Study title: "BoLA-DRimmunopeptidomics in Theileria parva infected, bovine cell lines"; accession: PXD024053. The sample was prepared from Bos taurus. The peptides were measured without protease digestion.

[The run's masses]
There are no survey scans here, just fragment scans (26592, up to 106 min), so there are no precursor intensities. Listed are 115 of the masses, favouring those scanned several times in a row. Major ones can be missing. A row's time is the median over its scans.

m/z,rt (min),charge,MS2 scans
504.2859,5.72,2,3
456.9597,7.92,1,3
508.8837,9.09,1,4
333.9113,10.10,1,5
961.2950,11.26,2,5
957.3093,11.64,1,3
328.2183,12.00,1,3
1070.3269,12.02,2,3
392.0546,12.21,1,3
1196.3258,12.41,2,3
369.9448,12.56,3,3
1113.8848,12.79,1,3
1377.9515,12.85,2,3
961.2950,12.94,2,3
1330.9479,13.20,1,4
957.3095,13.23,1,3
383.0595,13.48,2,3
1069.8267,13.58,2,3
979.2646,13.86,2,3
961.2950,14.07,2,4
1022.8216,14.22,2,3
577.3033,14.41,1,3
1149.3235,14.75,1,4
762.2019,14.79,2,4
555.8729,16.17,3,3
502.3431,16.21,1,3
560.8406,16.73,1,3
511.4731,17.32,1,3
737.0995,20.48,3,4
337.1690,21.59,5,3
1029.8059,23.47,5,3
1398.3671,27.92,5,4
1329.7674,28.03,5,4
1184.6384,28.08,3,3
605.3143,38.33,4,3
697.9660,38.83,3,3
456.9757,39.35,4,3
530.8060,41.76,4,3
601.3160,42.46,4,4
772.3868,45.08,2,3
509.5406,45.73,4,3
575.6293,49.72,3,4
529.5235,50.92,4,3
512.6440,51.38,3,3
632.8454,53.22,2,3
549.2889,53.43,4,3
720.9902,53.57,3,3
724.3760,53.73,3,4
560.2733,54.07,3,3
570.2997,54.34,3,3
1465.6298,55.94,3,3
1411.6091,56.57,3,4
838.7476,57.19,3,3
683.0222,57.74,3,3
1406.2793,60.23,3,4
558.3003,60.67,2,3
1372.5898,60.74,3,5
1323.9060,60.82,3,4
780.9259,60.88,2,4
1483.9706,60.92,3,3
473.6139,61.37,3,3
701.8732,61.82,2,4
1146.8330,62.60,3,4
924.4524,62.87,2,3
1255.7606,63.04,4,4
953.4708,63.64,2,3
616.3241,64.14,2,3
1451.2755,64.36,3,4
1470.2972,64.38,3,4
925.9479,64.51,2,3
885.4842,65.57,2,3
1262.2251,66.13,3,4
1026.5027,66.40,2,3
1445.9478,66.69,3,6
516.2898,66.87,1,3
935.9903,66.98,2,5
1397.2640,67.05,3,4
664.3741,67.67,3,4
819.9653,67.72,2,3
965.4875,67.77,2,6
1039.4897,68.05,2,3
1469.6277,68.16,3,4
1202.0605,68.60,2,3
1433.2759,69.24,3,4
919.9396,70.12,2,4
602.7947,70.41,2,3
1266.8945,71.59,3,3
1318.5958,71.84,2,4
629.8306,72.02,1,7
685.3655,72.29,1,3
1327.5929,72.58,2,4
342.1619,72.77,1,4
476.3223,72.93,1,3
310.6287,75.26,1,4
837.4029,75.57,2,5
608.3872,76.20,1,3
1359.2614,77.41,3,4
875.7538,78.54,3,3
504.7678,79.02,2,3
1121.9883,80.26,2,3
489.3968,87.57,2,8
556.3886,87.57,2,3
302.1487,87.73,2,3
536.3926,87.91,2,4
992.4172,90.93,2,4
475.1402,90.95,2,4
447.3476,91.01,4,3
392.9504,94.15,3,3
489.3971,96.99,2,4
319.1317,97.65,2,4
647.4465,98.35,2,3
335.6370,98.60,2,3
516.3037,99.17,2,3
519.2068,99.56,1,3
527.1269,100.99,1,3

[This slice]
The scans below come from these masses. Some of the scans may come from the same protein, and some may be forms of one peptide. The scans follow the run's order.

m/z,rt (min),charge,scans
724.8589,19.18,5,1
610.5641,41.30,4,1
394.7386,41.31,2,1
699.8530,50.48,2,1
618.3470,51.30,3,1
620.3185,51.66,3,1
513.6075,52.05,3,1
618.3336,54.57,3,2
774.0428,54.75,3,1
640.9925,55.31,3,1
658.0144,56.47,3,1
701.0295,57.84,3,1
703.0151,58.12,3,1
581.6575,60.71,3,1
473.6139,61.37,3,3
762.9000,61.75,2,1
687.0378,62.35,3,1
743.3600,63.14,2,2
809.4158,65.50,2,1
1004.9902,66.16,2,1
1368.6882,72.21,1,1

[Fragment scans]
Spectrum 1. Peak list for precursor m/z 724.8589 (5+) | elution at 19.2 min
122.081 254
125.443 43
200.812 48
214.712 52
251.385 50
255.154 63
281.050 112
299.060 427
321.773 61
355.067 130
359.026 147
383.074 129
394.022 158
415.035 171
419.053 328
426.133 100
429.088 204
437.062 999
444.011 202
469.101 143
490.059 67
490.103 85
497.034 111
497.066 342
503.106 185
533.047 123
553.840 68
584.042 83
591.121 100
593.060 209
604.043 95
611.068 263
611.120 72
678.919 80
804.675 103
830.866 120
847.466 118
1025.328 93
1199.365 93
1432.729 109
Fragment annotation: none made
Candidate sequences: no confident match

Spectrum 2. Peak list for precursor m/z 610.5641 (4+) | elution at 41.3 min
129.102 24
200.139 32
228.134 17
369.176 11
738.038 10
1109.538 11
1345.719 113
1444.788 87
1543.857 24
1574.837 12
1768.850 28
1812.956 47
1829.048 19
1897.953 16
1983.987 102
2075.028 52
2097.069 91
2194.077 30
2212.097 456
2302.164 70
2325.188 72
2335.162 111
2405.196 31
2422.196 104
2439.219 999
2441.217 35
Fragment annotation:
200.14 a2
228.13 b2
738.04 y19^3+
1109.54 y10
1768.85 y15
1983.99 y17
2097.07 y18
2194.08 y19-H2O
2212.10 y19
2325.19 y20
2439.22 prec
Candidate sequences: {"NLDLSKFRMPQPSSGRESPRH": "90%"}
From: NADH dehydrogenase [ubiquinone] flavoprotein 3, mitochondrial (NDUFV3, P25712)

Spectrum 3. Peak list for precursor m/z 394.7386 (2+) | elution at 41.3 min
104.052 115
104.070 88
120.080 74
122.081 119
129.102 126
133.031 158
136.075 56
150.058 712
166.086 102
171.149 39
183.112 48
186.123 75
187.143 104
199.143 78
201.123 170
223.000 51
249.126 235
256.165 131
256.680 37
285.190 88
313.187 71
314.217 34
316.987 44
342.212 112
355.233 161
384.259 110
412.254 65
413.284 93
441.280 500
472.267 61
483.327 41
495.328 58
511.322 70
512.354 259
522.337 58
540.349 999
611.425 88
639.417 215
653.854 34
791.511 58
Fragment annotation:
104.05 M immonium
150.06 y1
171.15 int VV-CO
186.12 b2
199.14 int VV
249.13 y2
256.17 int GVV
285.19 int KGV
314.22 a4
342.21 b4
355.23 int GVVV
384.26 int KGVV
413.28 a5
441.28 b5
512.35 a6
522.34 b6-H2O
540.35 b6
611.43 a7
639.42 b7
Candidate sequences: {"GKGVVVVM": "90%"}
From: Large ribosomal subunit protein eL28 (RPL28, Q3T0L7)

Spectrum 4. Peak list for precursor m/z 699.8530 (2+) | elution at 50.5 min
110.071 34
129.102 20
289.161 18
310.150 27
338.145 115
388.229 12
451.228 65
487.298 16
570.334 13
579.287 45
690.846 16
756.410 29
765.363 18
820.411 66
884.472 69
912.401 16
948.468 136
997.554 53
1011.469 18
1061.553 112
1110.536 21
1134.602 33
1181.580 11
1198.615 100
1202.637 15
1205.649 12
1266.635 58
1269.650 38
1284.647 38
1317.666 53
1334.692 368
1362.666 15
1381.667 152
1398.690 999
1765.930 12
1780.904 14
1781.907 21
Fragment annotation:
110.07 H immonium
289.16 y2
310.15 a3
338.15 b3
388.23 y3
451.23 b4
487.30 y4
570.33 y5-CH4SO
579.29 b5
690.85 prec-H2O^2+
756.41 y6-CH4SO
765.36 b6
820.41 y6
884.47 y7-CH4SO
912.40 b7
948.47 y7
997.55 y8-CH4SO
1011.47 b8
1061.55 y8
1110.54 b9
1181.58 y9-NH3
1198.62 y9
1202.64 b10-CH4SO
1205.65 y10-CH4SO
1266.64 b10
1269.65 y10
1398.69 prec
Candidate sequences: {"[Acetyl]-SAHLQWM[Oxidation]VVRN": "99%"}
From: Large ribosomal subunit protein eL28 (RPL28, Q3T0L7)

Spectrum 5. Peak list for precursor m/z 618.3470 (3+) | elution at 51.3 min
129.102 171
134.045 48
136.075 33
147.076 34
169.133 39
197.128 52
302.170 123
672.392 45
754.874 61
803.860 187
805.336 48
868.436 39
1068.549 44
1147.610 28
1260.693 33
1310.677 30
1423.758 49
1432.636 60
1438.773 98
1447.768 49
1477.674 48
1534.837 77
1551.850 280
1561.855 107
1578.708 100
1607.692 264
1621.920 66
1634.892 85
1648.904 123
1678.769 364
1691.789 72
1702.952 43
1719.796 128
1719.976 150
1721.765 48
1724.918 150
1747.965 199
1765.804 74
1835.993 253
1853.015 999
Fragment annotation:
136.08 Y immonium
302.17 y3
672.39 y6
1068.55 b8
1310.68 b10
1438.77 b11
1534.84 b12-NH3
1551.85 b12
1561.86 y13
1648.90 b13
1719.98 a14
1724.92 y14
1747.97 b14
1853.02 prec
Candidate sequences: {"KYLGKWYEIEKIPVS": "99%"}
From: Apolipoprotein D (APOD, Q32KY0)

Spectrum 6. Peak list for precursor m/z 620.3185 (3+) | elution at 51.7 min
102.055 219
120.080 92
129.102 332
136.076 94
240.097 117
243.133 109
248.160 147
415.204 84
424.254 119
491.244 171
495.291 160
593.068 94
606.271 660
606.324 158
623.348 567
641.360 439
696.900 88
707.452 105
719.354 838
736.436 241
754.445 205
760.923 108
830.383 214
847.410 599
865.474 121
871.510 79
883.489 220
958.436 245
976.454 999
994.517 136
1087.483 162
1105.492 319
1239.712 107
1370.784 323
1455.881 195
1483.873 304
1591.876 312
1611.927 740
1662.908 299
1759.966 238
Fragment annotation:
102.06 a1
129.10 y1-H2O
243.13 int LE
248.16 y2
415.20 y7-H2O^2+
424.25 b4-H2O
491.24 y4
495.29 b5-H2O
606.27 y5
623.35 b6-H2O
641.36 b6
719.35 y6
736.44 b7-H2O
754.45 b7
830.38 y7-NH3
847.41 y7
865.47 b8-H2O
883.49 b8
958.44 y8-H2O
976.45 y8
994.52 b9-H2O
1087.48 y9-H2O
1105.49 y9
Candidate sequences: {"EAKIAQLEEQLDNETK": "99%"}
From: Myosin-9 (MYH9, F1MQ37)

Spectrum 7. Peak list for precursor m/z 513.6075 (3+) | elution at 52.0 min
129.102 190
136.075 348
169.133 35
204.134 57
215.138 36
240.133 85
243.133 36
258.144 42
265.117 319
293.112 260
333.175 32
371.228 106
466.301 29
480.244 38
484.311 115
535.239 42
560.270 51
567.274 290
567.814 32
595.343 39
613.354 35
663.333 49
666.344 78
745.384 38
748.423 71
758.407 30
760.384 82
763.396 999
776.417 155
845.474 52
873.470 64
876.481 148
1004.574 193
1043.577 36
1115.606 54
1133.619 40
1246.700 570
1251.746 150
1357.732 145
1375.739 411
Fragment annotation:
136.08 Y immonium
204.13 y2
215.14 int EI-CO
240.13 int EK-H2O
243.13 int EI
258.14 int EK
265.12 a2
293.11 b2
333.18 y3
371.23 int IEK
480.24 y4
484.31 int IEKI
535.24 b4
560.27 int PVSFE
567.27 y5
663.33 b5
666.34 y6
745.38 y7-H2O
748.42 a6
758.41 b6-H2O
763.40 y7
776.42 b6
845.47 a7
873.47 b7
876.48 y8
1004.57 y9
1115.61 y10-H2O
1133.62 y10
1246.70 y11
1357.73 y12-H2O
1375.74 y12
Candidate sequences: {"YEIEKIPVSFEKG": "99%"}
From: Apolipoprotein D (APOD, Q32KY0)

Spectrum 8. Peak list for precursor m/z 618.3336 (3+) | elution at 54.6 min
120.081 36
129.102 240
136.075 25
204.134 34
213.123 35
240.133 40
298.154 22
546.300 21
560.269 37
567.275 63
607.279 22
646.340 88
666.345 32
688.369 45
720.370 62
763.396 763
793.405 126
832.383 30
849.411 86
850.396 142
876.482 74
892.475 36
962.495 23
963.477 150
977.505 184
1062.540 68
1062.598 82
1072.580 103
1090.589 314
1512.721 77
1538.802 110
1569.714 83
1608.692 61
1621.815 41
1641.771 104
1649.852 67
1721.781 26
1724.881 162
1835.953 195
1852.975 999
Compared with scan 7, this peptide measures about 314.18 Da heavier. The peaks in common include scan 7's y2, y5, y6, y7 and y8. Shifted by that mass: scan 7's b2 to 607.28 (b4 here), b4 to 849.41 (b6 here), b5 to 977.51 (b7 here), b6 to 1090.59 (b8 here).
Fragment annotation:
120.08 F immonium
136.08 Y immonium
204.13 y2
298.15 b2-NH3
560.27 int PVSFE
567.28 y5
607.28 b4
666.35 y6
688.37 y12^2+
720.37 b5
763.40 y7
832.38 b6-NH3
849.41 b6
876.48 y8
977.51 b7
1062.60 a8
1072.58 b8-H2O
1090.59 b8
1538.80 y13
1649.85 b13
1724.88 y14
1852.98 prec
Candidate sequences: {"KWYEIEKIPVSFEKG": "99%"}
From: Apolipoprotein D (APOD, Q32KY0)
Likely also present: KSPASDTYIVFGEAKIE, 3+, precursor 618.99. Ions: y6 646.34, y7 793.41, b8 850.40, y8 892.48, b9 963.48, b10 1062.54

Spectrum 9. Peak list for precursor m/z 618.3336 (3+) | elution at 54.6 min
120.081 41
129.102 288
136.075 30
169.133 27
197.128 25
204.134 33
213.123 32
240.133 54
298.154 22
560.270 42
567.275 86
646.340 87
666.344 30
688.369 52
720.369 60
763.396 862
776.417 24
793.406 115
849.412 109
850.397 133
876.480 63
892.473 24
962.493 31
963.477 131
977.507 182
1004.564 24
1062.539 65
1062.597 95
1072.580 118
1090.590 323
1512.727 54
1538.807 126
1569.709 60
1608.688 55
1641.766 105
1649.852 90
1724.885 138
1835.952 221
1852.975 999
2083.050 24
Same precursor as scan 8 and at about the same time. Recurring here: scan 8's y2, y5, y6, y7, y8, y12^2+, y13 and y14.
Fragment annotation:
120.08 F immonium
136.08 Y immonium
169.13 int PV-CO
197.13 int PV
204.13 y2
298.15 b2-NH3
560.27 int PVSFE
567.28 y5
666.34 y6
688.37 y12^2+
720.37 b5
763.40 y7
849.41 b6
876.48 y8
977.51 b7
1062.60 a8
1072.58 b8-H2O
1090.59 b8
1538.81 y13
1649.85 b13
1724.89 y14
1852.98 prec
Candidate sequences: {"KWYEIEKIPVSFEKG": "99%"}
From: Apolipoprotein D (APOD, Q32KY0)
Likely also present: KSPASDTYIVFGEAKIE, 3+, precursor 618.99. Ions: y6 646.34, y7 793.41, b8 850.40, y8 892.47, b9 963.48, b10 1062.54

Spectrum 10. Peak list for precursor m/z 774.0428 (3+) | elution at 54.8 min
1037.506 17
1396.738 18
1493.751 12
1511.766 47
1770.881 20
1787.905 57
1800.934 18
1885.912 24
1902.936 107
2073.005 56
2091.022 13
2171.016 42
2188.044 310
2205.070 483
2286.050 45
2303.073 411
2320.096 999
Fragment annotation:
1037.51 b17^2+
1396.74 b11
1493.75 b12-H2O
1511.77 b12
1770.88 b14-NH3
1787.91 b14
1885.91 b15-NH3
1902.94 b15
2171.02 b18-NH3
2188.04 b18
2205.07 y18
2320.10 prec
Candidate sequences: {"DPNDRRLRPIYDYLDNGNN": "90%"}
From: N-alpha-acetyltransferase 25, NatB auxiliary subunit (NAA25, E1BDV7)

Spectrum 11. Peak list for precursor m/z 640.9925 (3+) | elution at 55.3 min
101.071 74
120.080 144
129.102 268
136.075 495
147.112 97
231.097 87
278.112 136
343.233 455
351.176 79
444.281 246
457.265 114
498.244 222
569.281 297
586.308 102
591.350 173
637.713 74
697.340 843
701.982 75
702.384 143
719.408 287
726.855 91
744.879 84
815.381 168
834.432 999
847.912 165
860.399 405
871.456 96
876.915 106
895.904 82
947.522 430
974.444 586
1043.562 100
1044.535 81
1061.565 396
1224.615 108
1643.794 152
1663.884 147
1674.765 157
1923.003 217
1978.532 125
Fragment annotation:
101.07 Q immonium
120.08 F immonium
129.10 y1-H2O
136.08 Y immonium
147.11 y1
278.11 int YN
343.23 y3
351.18 b4
444.28 y4
498.24 b5
569.28 b6
591.35 y5
697.34 b7
702.38 y6-NH3
719.41 y6
834.43 y7
860.40 b8
947.52 y8
974.44 b9
1044.54 y9-NH3
1061.57 y9
1224.62 y10
Candidate sequences: {"AAHAFAQYNLDQFTPVK": "99%"}
From: F-actin-capping protein subunit alpha-2 (CAPZA2, Q5E997)

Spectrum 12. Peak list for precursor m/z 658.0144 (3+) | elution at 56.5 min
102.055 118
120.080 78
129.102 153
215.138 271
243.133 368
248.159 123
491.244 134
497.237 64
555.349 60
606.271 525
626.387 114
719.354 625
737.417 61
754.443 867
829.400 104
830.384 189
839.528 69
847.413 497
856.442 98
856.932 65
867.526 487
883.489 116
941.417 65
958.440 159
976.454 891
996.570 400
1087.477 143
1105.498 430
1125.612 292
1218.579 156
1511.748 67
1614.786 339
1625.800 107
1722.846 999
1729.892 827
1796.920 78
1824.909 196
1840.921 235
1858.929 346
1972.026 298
Compared with scan 6, this peptide measures about 113.09 Da heavier. Shared peaks include that scan's y2, y4, y5, y6, y7, y8 and y9. Moved by the same mass: scan 6's b6 to 754.44 (b7 here), b7 to 867.53 (b8 here), b8 to 996.57 (b9 here).
Fragment annotation:
102.06 E immonium
129.10 y1-H2O
215.14 a2
243.13 b2
248.16 y2
491.24 y4
555.35 b5
606.27 y5
626.39 b6
719.35 y6
737.42 b7-NH3
754.44 b7
829.40 y7-H2O
830.38 y7-NH3
839.53 a8
847.41 y7
856.44 y15-H2O^2+
856.93 y15-NH3^2+
867.53 b8
958.44 y8-H2O
976.45 y8
996.57 b9
1087.48 y9-H2O
1105.50 y9
1125.61 b10
1218.58 y10
1729.89 y15
1840.92 y16-H2O
1858.93 y16
1972.03 prec
Candidate sequences: {"LEAKIAQLEEQLDNETK": "99%"}
From: Myosin-9 (MYH9, F1MQ37)

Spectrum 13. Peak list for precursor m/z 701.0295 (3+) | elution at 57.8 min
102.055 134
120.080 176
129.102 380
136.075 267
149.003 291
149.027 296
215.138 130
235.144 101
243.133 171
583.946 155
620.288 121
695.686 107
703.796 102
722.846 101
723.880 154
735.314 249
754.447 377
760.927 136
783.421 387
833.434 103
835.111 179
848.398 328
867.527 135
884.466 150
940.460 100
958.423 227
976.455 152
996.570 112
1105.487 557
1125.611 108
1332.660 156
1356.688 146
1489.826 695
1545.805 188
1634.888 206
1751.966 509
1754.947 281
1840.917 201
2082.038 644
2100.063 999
Relative to scan 12, this peptide measures about 129.05 Da heavier. Shared peaks include scan 12's b2, b7, b8, b9 and b10. Moved by the same mass: scan 12's y4 to 620.29 (y5 here), y5 to 735.31 (y6 here), y6 to 848.40 (y7 here), y7 to 976.46 (y8 here).
Fragment annotation:
102.06 E immonium
215.14 a2
243.13 b2
620.29 y5
735.31 y6
754.45 b7
848.40 y7
867.53 b8
976.46 y8
996.57 b9
1125.61 b10
1840.92 y16-H2O
Candidate sequences: {"LEAKIAQLEEQLDNETKE": "90%"}
From: Myosin-9 (MYH9, F1MQ37)
Likely also present: GPRPEEYEFLTPIEEAPK, 3+, precursor 701.35. Ions: y7 783.42, y8 884.47, b8 958.42, b9 1105.49

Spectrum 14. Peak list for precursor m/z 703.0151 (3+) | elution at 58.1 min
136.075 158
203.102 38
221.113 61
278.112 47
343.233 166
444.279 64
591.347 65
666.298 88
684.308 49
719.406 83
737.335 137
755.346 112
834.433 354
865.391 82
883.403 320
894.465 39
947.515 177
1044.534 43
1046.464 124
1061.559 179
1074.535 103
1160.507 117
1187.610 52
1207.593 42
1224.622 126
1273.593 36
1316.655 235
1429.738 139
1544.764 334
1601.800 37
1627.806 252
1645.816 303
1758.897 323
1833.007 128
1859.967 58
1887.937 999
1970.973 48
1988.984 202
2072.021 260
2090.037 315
Compared with scan 11, this peptide measures about 186.07 Da heavier. Shared peaks include scan 11's y3, y4, y5, y6, y7, y8, y9 and y10. Shifted by that mass: that scan's b5 to 684.31 (b7 here), b6 to 755.35 (b8 here), b7 to 883.40 (b9 here), b8 to 1046.46 (b10 here), b9 to 1160.51 (b11 here).
Fragment annotation:
136.08 Y immonium
343.23 y3
444.28 y4
591.35 y5
666.30 b7-H2O
684.31 b7
719.41 y6
737.34 b8-H2O
755.35 b8
834.43 y7
865.39 b9-H2O
883.40 b9
947.52 y8
1044.53 y9-NH3
1046.46 b10
1061.56 y9
1160.51 b11
1207.59 y10-NH3
1224.62 y10
1273.59 b12
Candidate sequences: {"EGAAHAFAQYNLDQFTPVK": "99%"}
From: F-actin-capping protein subunit alpha-2 (CAPZA2, Q5E997)

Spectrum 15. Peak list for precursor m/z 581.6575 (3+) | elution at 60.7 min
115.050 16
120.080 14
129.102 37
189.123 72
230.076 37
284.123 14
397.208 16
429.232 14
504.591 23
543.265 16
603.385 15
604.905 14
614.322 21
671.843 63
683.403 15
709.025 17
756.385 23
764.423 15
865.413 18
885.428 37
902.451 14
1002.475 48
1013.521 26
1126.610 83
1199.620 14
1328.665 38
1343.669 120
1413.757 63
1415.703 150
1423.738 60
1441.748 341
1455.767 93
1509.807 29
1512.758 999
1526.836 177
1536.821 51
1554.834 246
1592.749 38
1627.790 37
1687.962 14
Fragment annotation:
189.12 y2
429.23 int ITDV
671.84 b11^2+
885.43 b7
1013.52 b8
1126.61 b9
1413.76 a12
1423.74 b12-H2O
1441.75 b12
1526.84 a13
1536.82 b13-H2O
1554.83 b13
Candidate sequences: {"LEEERDLKITDVIIG": "98%"}
From: Myosin-9 (MYH9, F1MQ37)

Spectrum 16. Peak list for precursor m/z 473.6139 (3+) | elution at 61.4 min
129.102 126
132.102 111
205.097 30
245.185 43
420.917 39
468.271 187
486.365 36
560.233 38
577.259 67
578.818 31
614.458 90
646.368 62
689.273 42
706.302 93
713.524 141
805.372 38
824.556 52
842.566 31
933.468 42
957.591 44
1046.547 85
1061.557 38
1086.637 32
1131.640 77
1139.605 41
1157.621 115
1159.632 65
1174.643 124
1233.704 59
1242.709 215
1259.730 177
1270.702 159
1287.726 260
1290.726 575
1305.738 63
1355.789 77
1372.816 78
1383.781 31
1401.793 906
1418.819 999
Fragment annotation:
132.10 y1
205.10 int GF
245.19 y2
486.37 y4
560.23 b5-NH3
577.26 b5
578.82 b10-H2O^2+
614.46 y5
689.27 b6-NH3
706.30 b6
713.52 y6
805.37 b7
824.56 y7-H2O
842.57 y7
933.47 b8
957.59 y8
1061.56 b9
1086.64 y9
1157.62 b10-NH3
1174.64 b10
1233.70 y10
1259.73 a11
1270.70 b11-NH3
1287.73 b11
1290.73 y11
1418.82 prec
Candidate sequences: {"KGFEDEVKKLLL": "99%"}
From: Basic leucine zipper and W2 domains 1 (BZW1, A0AAA9TEV8)

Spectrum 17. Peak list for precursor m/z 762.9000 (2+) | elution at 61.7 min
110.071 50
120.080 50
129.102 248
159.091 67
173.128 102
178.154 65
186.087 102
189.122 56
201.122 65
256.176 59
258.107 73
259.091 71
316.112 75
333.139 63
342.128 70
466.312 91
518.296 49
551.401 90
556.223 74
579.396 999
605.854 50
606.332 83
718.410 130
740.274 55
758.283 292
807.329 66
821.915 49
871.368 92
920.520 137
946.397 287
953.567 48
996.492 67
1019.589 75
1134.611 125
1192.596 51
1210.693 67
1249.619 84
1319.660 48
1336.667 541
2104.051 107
Fragment annotation:
189.12 y2
256.18 b2
342.13 int PED
466.31 b4
551.40 a5
556.22 int PEDVD
579.40 b5
920.52 b8
946.40 y9
1019.59 b9
1134.61 b10
1336.67 b12
Candidate sequences: {"RVPIIPEDVDSDLG": "99%"}
From: E3 ubiquitin-protein ligase ZNRF3 (ZNRF3, A0A3Q1LXB8)

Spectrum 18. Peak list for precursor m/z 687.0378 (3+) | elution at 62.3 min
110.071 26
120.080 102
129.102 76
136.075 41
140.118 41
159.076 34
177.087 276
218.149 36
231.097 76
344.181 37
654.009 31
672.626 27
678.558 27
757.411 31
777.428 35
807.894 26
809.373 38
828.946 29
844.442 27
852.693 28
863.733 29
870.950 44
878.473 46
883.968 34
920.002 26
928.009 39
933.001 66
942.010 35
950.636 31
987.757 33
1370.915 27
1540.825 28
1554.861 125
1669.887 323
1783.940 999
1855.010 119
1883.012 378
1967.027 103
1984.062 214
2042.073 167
Fragment annotation:
159.08 y2-H2O
177.09 y2
231.10 b2
344.18 b3
757.41 b7
844.44 b8
883.97 b16-NH3^2+
933.00 b17-H2O^2+
942.01 b17^2+
1554.86 b14
1669.89 b15
1783.94 b16
1855.01 a17
1883.01 b17
1967.03 b18-NH3
1984.06 b18
Candidate sequences: {"TELADKVSKLQVELDNVTG": "99%"}
From: Myosin-9 (MYH9, F1MQ37)

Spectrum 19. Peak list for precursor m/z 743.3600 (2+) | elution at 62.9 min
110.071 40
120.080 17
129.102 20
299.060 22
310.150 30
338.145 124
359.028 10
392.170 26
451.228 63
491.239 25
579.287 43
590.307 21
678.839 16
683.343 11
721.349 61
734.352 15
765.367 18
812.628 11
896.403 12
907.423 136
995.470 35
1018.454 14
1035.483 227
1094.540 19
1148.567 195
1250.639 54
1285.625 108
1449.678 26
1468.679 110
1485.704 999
Against scan 4, this peptide measures about 87.01 Da heavier. The peaks in common include scan 4's b3, b4, b5 and b6. Shifted by that mass: scan 4's y6 to 907.42 (y7 here), y7 to 1035.48 (y8 here), y8 to 1148.57 (y9 here), y9 to 1285.63 (y10 here).
Fragment annotation:
110.07 H immonium
310.15 a3
338.15 b3
392.17 y3
451.23 b4
491.24 y4
579.29 b5
590.31 y5
678.84 y11^2+
721.35 y6
734.35 prec-H2O^2+
765.37 b6
896.40 b7
907.42 y7
995.47 b8
1018.45 y8-NH3
1035.48 y8
1094.54 b9
1148.57 y9
1250.64 b10
1285.63 y10
1485.70 prec
Candidate sequences: {"[Acetyl]-SAHLQWMVVRNC": "99%"}
From: Large ribosomal subunit protein eL28 (RPL28, Q3T0L7)

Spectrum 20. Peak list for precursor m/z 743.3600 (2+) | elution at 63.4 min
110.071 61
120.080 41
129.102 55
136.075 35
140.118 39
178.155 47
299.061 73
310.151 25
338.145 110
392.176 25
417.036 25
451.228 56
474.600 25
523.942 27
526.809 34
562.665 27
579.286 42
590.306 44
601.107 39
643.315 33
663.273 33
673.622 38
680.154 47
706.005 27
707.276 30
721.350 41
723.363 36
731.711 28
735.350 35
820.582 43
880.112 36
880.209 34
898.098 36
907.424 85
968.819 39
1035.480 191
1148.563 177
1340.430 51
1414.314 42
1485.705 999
Same precursor as scan 19. Recurring here: scan 19's b3, b4, b5, y5, y6, y7, y8 and y9.
Fragment annotation:
110.07 H immonium
310.15 a3
338.15 b3
451.23 b4
579.29 b5
590.31 y5
643.32 y10^2+
721.35 y6
907.42 y7
1035.48 y8
1148.56 y9
1485.71 prec
Candidate sequences: {"[Acetyl]-SAHLQWMVVRNC": "99%"}
From: Large ribosomal subunit protein eL28 (RPL28, Q3T0L7)

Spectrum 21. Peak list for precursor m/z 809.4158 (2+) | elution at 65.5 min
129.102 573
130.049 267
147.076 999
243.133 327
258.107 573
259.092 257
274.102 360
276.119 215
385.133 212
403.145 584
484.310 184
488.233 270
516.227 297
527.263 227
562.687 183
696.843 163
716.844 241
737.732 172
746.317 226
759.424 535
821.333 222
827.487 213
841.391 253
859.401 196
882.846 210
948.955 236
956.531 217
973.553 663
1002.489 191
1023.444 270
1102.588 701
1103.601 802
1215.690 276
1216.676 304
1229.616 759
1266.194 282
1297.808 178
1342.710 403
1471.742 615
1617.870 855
Fragment annotation:
130.05 y1-NH3
147.08 y1
243.13 int EL
258.11 y2-H2O
259.09 y2-NH3
274.10 b3
276.12 y2
385.13 b4-H2O
403.15 b4
484.31 int LKLE
488.23 a5
516.23 b5
746.32 b7
759.42 y6
841.39 b8-H2O
859.40 b8
956.53 y8-NH3
973.55 y8
1102.59 y9
1103.60 y9 M+1
1215.69 y10
1229.62 b11
1342.71 b12
1471.74 b13
Candidate sequences: {"SGEELETLKLELEQ": "99%"}
From: Protein FAM114A2 (FAM114A1, Q2T9N1)

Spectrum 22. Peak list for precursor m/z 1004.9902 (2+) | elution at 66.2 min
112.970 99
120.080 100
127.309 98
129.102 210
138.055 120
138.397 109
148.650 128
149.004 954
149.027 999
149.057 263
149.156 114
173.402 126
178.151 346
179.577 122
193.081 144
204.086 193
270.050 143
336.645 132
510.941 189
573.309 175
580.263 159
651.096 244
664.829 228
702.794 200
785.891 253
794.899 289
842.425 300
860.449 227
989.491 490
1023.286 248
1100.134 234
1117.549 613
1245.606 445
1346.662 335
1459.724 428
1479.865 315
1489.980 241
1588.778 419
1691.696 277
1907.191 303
Fragment annotation:
120.08 F immonium
193.08 y2
664.83 b11-H2O^2+
785.89 b13-H2O^2+
794.90 b13^2+
842.43 b7
989.49 b8
1117.55 b9
1245.61 b10
1346.66 b11
1459.72 b12
1588.78 b13
Candidate sequences: {"IDENKELFQQTLELDSS": "99%"}
From: E3 ubiquitin-protein ligase (UBR2, E1BCW1)

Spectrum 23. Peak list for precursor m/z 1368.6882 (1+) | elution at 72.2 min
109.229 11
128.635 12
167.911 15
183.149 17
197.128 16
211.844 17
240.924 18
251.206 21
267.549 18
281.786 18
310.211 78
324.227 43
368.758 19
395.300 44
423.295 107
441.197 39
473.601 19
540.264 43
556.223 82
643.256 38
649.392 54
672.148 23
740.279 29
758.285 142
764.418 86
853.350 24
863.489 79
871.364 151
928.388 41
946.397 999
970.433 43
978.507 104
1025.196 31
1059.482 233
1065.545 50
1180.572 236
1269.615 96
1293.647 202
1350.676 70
Compared with scan 17, this peptide measures about 156.10 Da lighter. Shared peaks include that scan's y9. Moved by the same mass: scan 17's b4 to 310.21 (b3 here), b5 to 423.30 (b4 here), b8 to 764.42 (b7 here), b9 to 863.49 (b8 here), b10 to 978.51 (b9 here).
Fragment annotation:
197.13 b2
310.21 b3
324.23 int PII
395.30 a4
423.30 b4
441.20 int PEDV
556.22 int PEDVD
643.26 int PEDVDS
649.39 b6
764.42 b7
863.49 b8
928.39 y9-H2O
946.40 y9
978.51 b9
1059.48 y10
1065.55 b10
1180.57 b11
1269.62 y12
1293.65 b12
1350.68 prec-H2O
Candidate sequences: {"VPIIPEDVDSDLG": "99%"}
From: E3 ubiquitin-protein ligase ZNRF3 (ZNRF3, A0A3Q1LXB8)

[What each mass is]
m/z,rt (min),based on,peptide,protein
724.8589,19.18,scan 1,unlabelled,-
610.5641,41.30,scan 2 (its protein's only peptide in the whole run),NLDLSKFRMPQPSSGRESPRH,NDUFV3 (rests on one peptide)
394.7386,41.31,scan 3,GKGVVVVM,RPL28
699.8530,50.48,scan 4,[Acetyl]-SAHLQWM[Oxidation]VVRN,RPL28
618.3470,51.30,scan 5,KYLGKWYEIEKIPVS,APOD
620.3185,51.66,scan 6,EAKIAQLEEQLDNETK,MYH9
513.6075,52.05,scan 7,YEIEKIPVSFEKG,APOD
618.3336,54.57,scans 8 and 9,KWYEIEKIPVSFEKG,APOD
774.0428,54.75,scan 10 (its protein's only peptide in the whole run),DPNDRRLRPIYDYLDNGNN,NAA25 (rests on one peptide)
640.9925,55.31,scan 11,AAHAFAQYNLDQFTPVK,CAPZA2
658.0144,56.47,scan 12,LEAKIAQLEEQLDNETK,MYH9
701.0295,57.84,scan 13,LEAKIAQLEEQLDNETKE,MYH9
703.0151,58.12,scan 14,EGAAHAFAQYNLDQFTPVK,CAPZA2
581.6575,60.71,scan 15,LEEERDLKITDVIIG,MYH9
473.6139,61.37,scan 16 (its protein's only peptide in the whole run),KGFEDEVKKLLL,BZW1 (rests on one peptide)
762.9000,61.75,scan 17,RVPIIPEDVDSDLG,ZNRF3
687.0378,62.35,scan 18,TELADKVSKLQVELDNVTG,MYH9
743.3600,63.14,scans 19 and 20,[Acetyl]-SAHLQWMVVRNC,RPL28
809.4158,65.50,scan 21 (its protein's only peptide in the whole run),SGEELETLKLELEQ,FAM114A1 (rests on one peptide)
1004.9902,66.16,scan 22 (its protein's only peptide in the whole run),IDENKELFQQTLELDSS,UBR2 (rests on one peptide)
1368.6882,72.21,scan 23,VPIIPEDVDSDLG,ZNRF3

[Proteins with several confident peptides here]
- Scans 3, 4, 19 and 20: 3 peptides of Large ribosomal subunit protein eL28 (RPL28, Q3T0L7). These scans cover residues 2-13 and 57-64 of its 137 residues.
- Scans 5, 7, 8 and 9: 3 peptides of Apolipoprotein D (APOD, Q32KY0). These scans cover residues 41-59 of its 189 residues.
- Scans 6, 12, 13, 15 and 18: 5 peptides of Myosin-9 (MYH9, F1MQ37). These scans cover residues 771-785, 1269-1287 and 1812-1829 of its 1965 residues.
- Scans 11 and 14: 2 peptides of F-actin-capping protein subunit alpha-2 (CAPZA2, Q5E997). These scans cover residues 48-66 of its 286 residues.
- Scans 17 and 23: 2 peptides of E3 ubiquitin-protein ligase ZNRF3 (ZNRF3, A0A3Q1LXB8). These scans cover residues 830-843 of its 938 residues.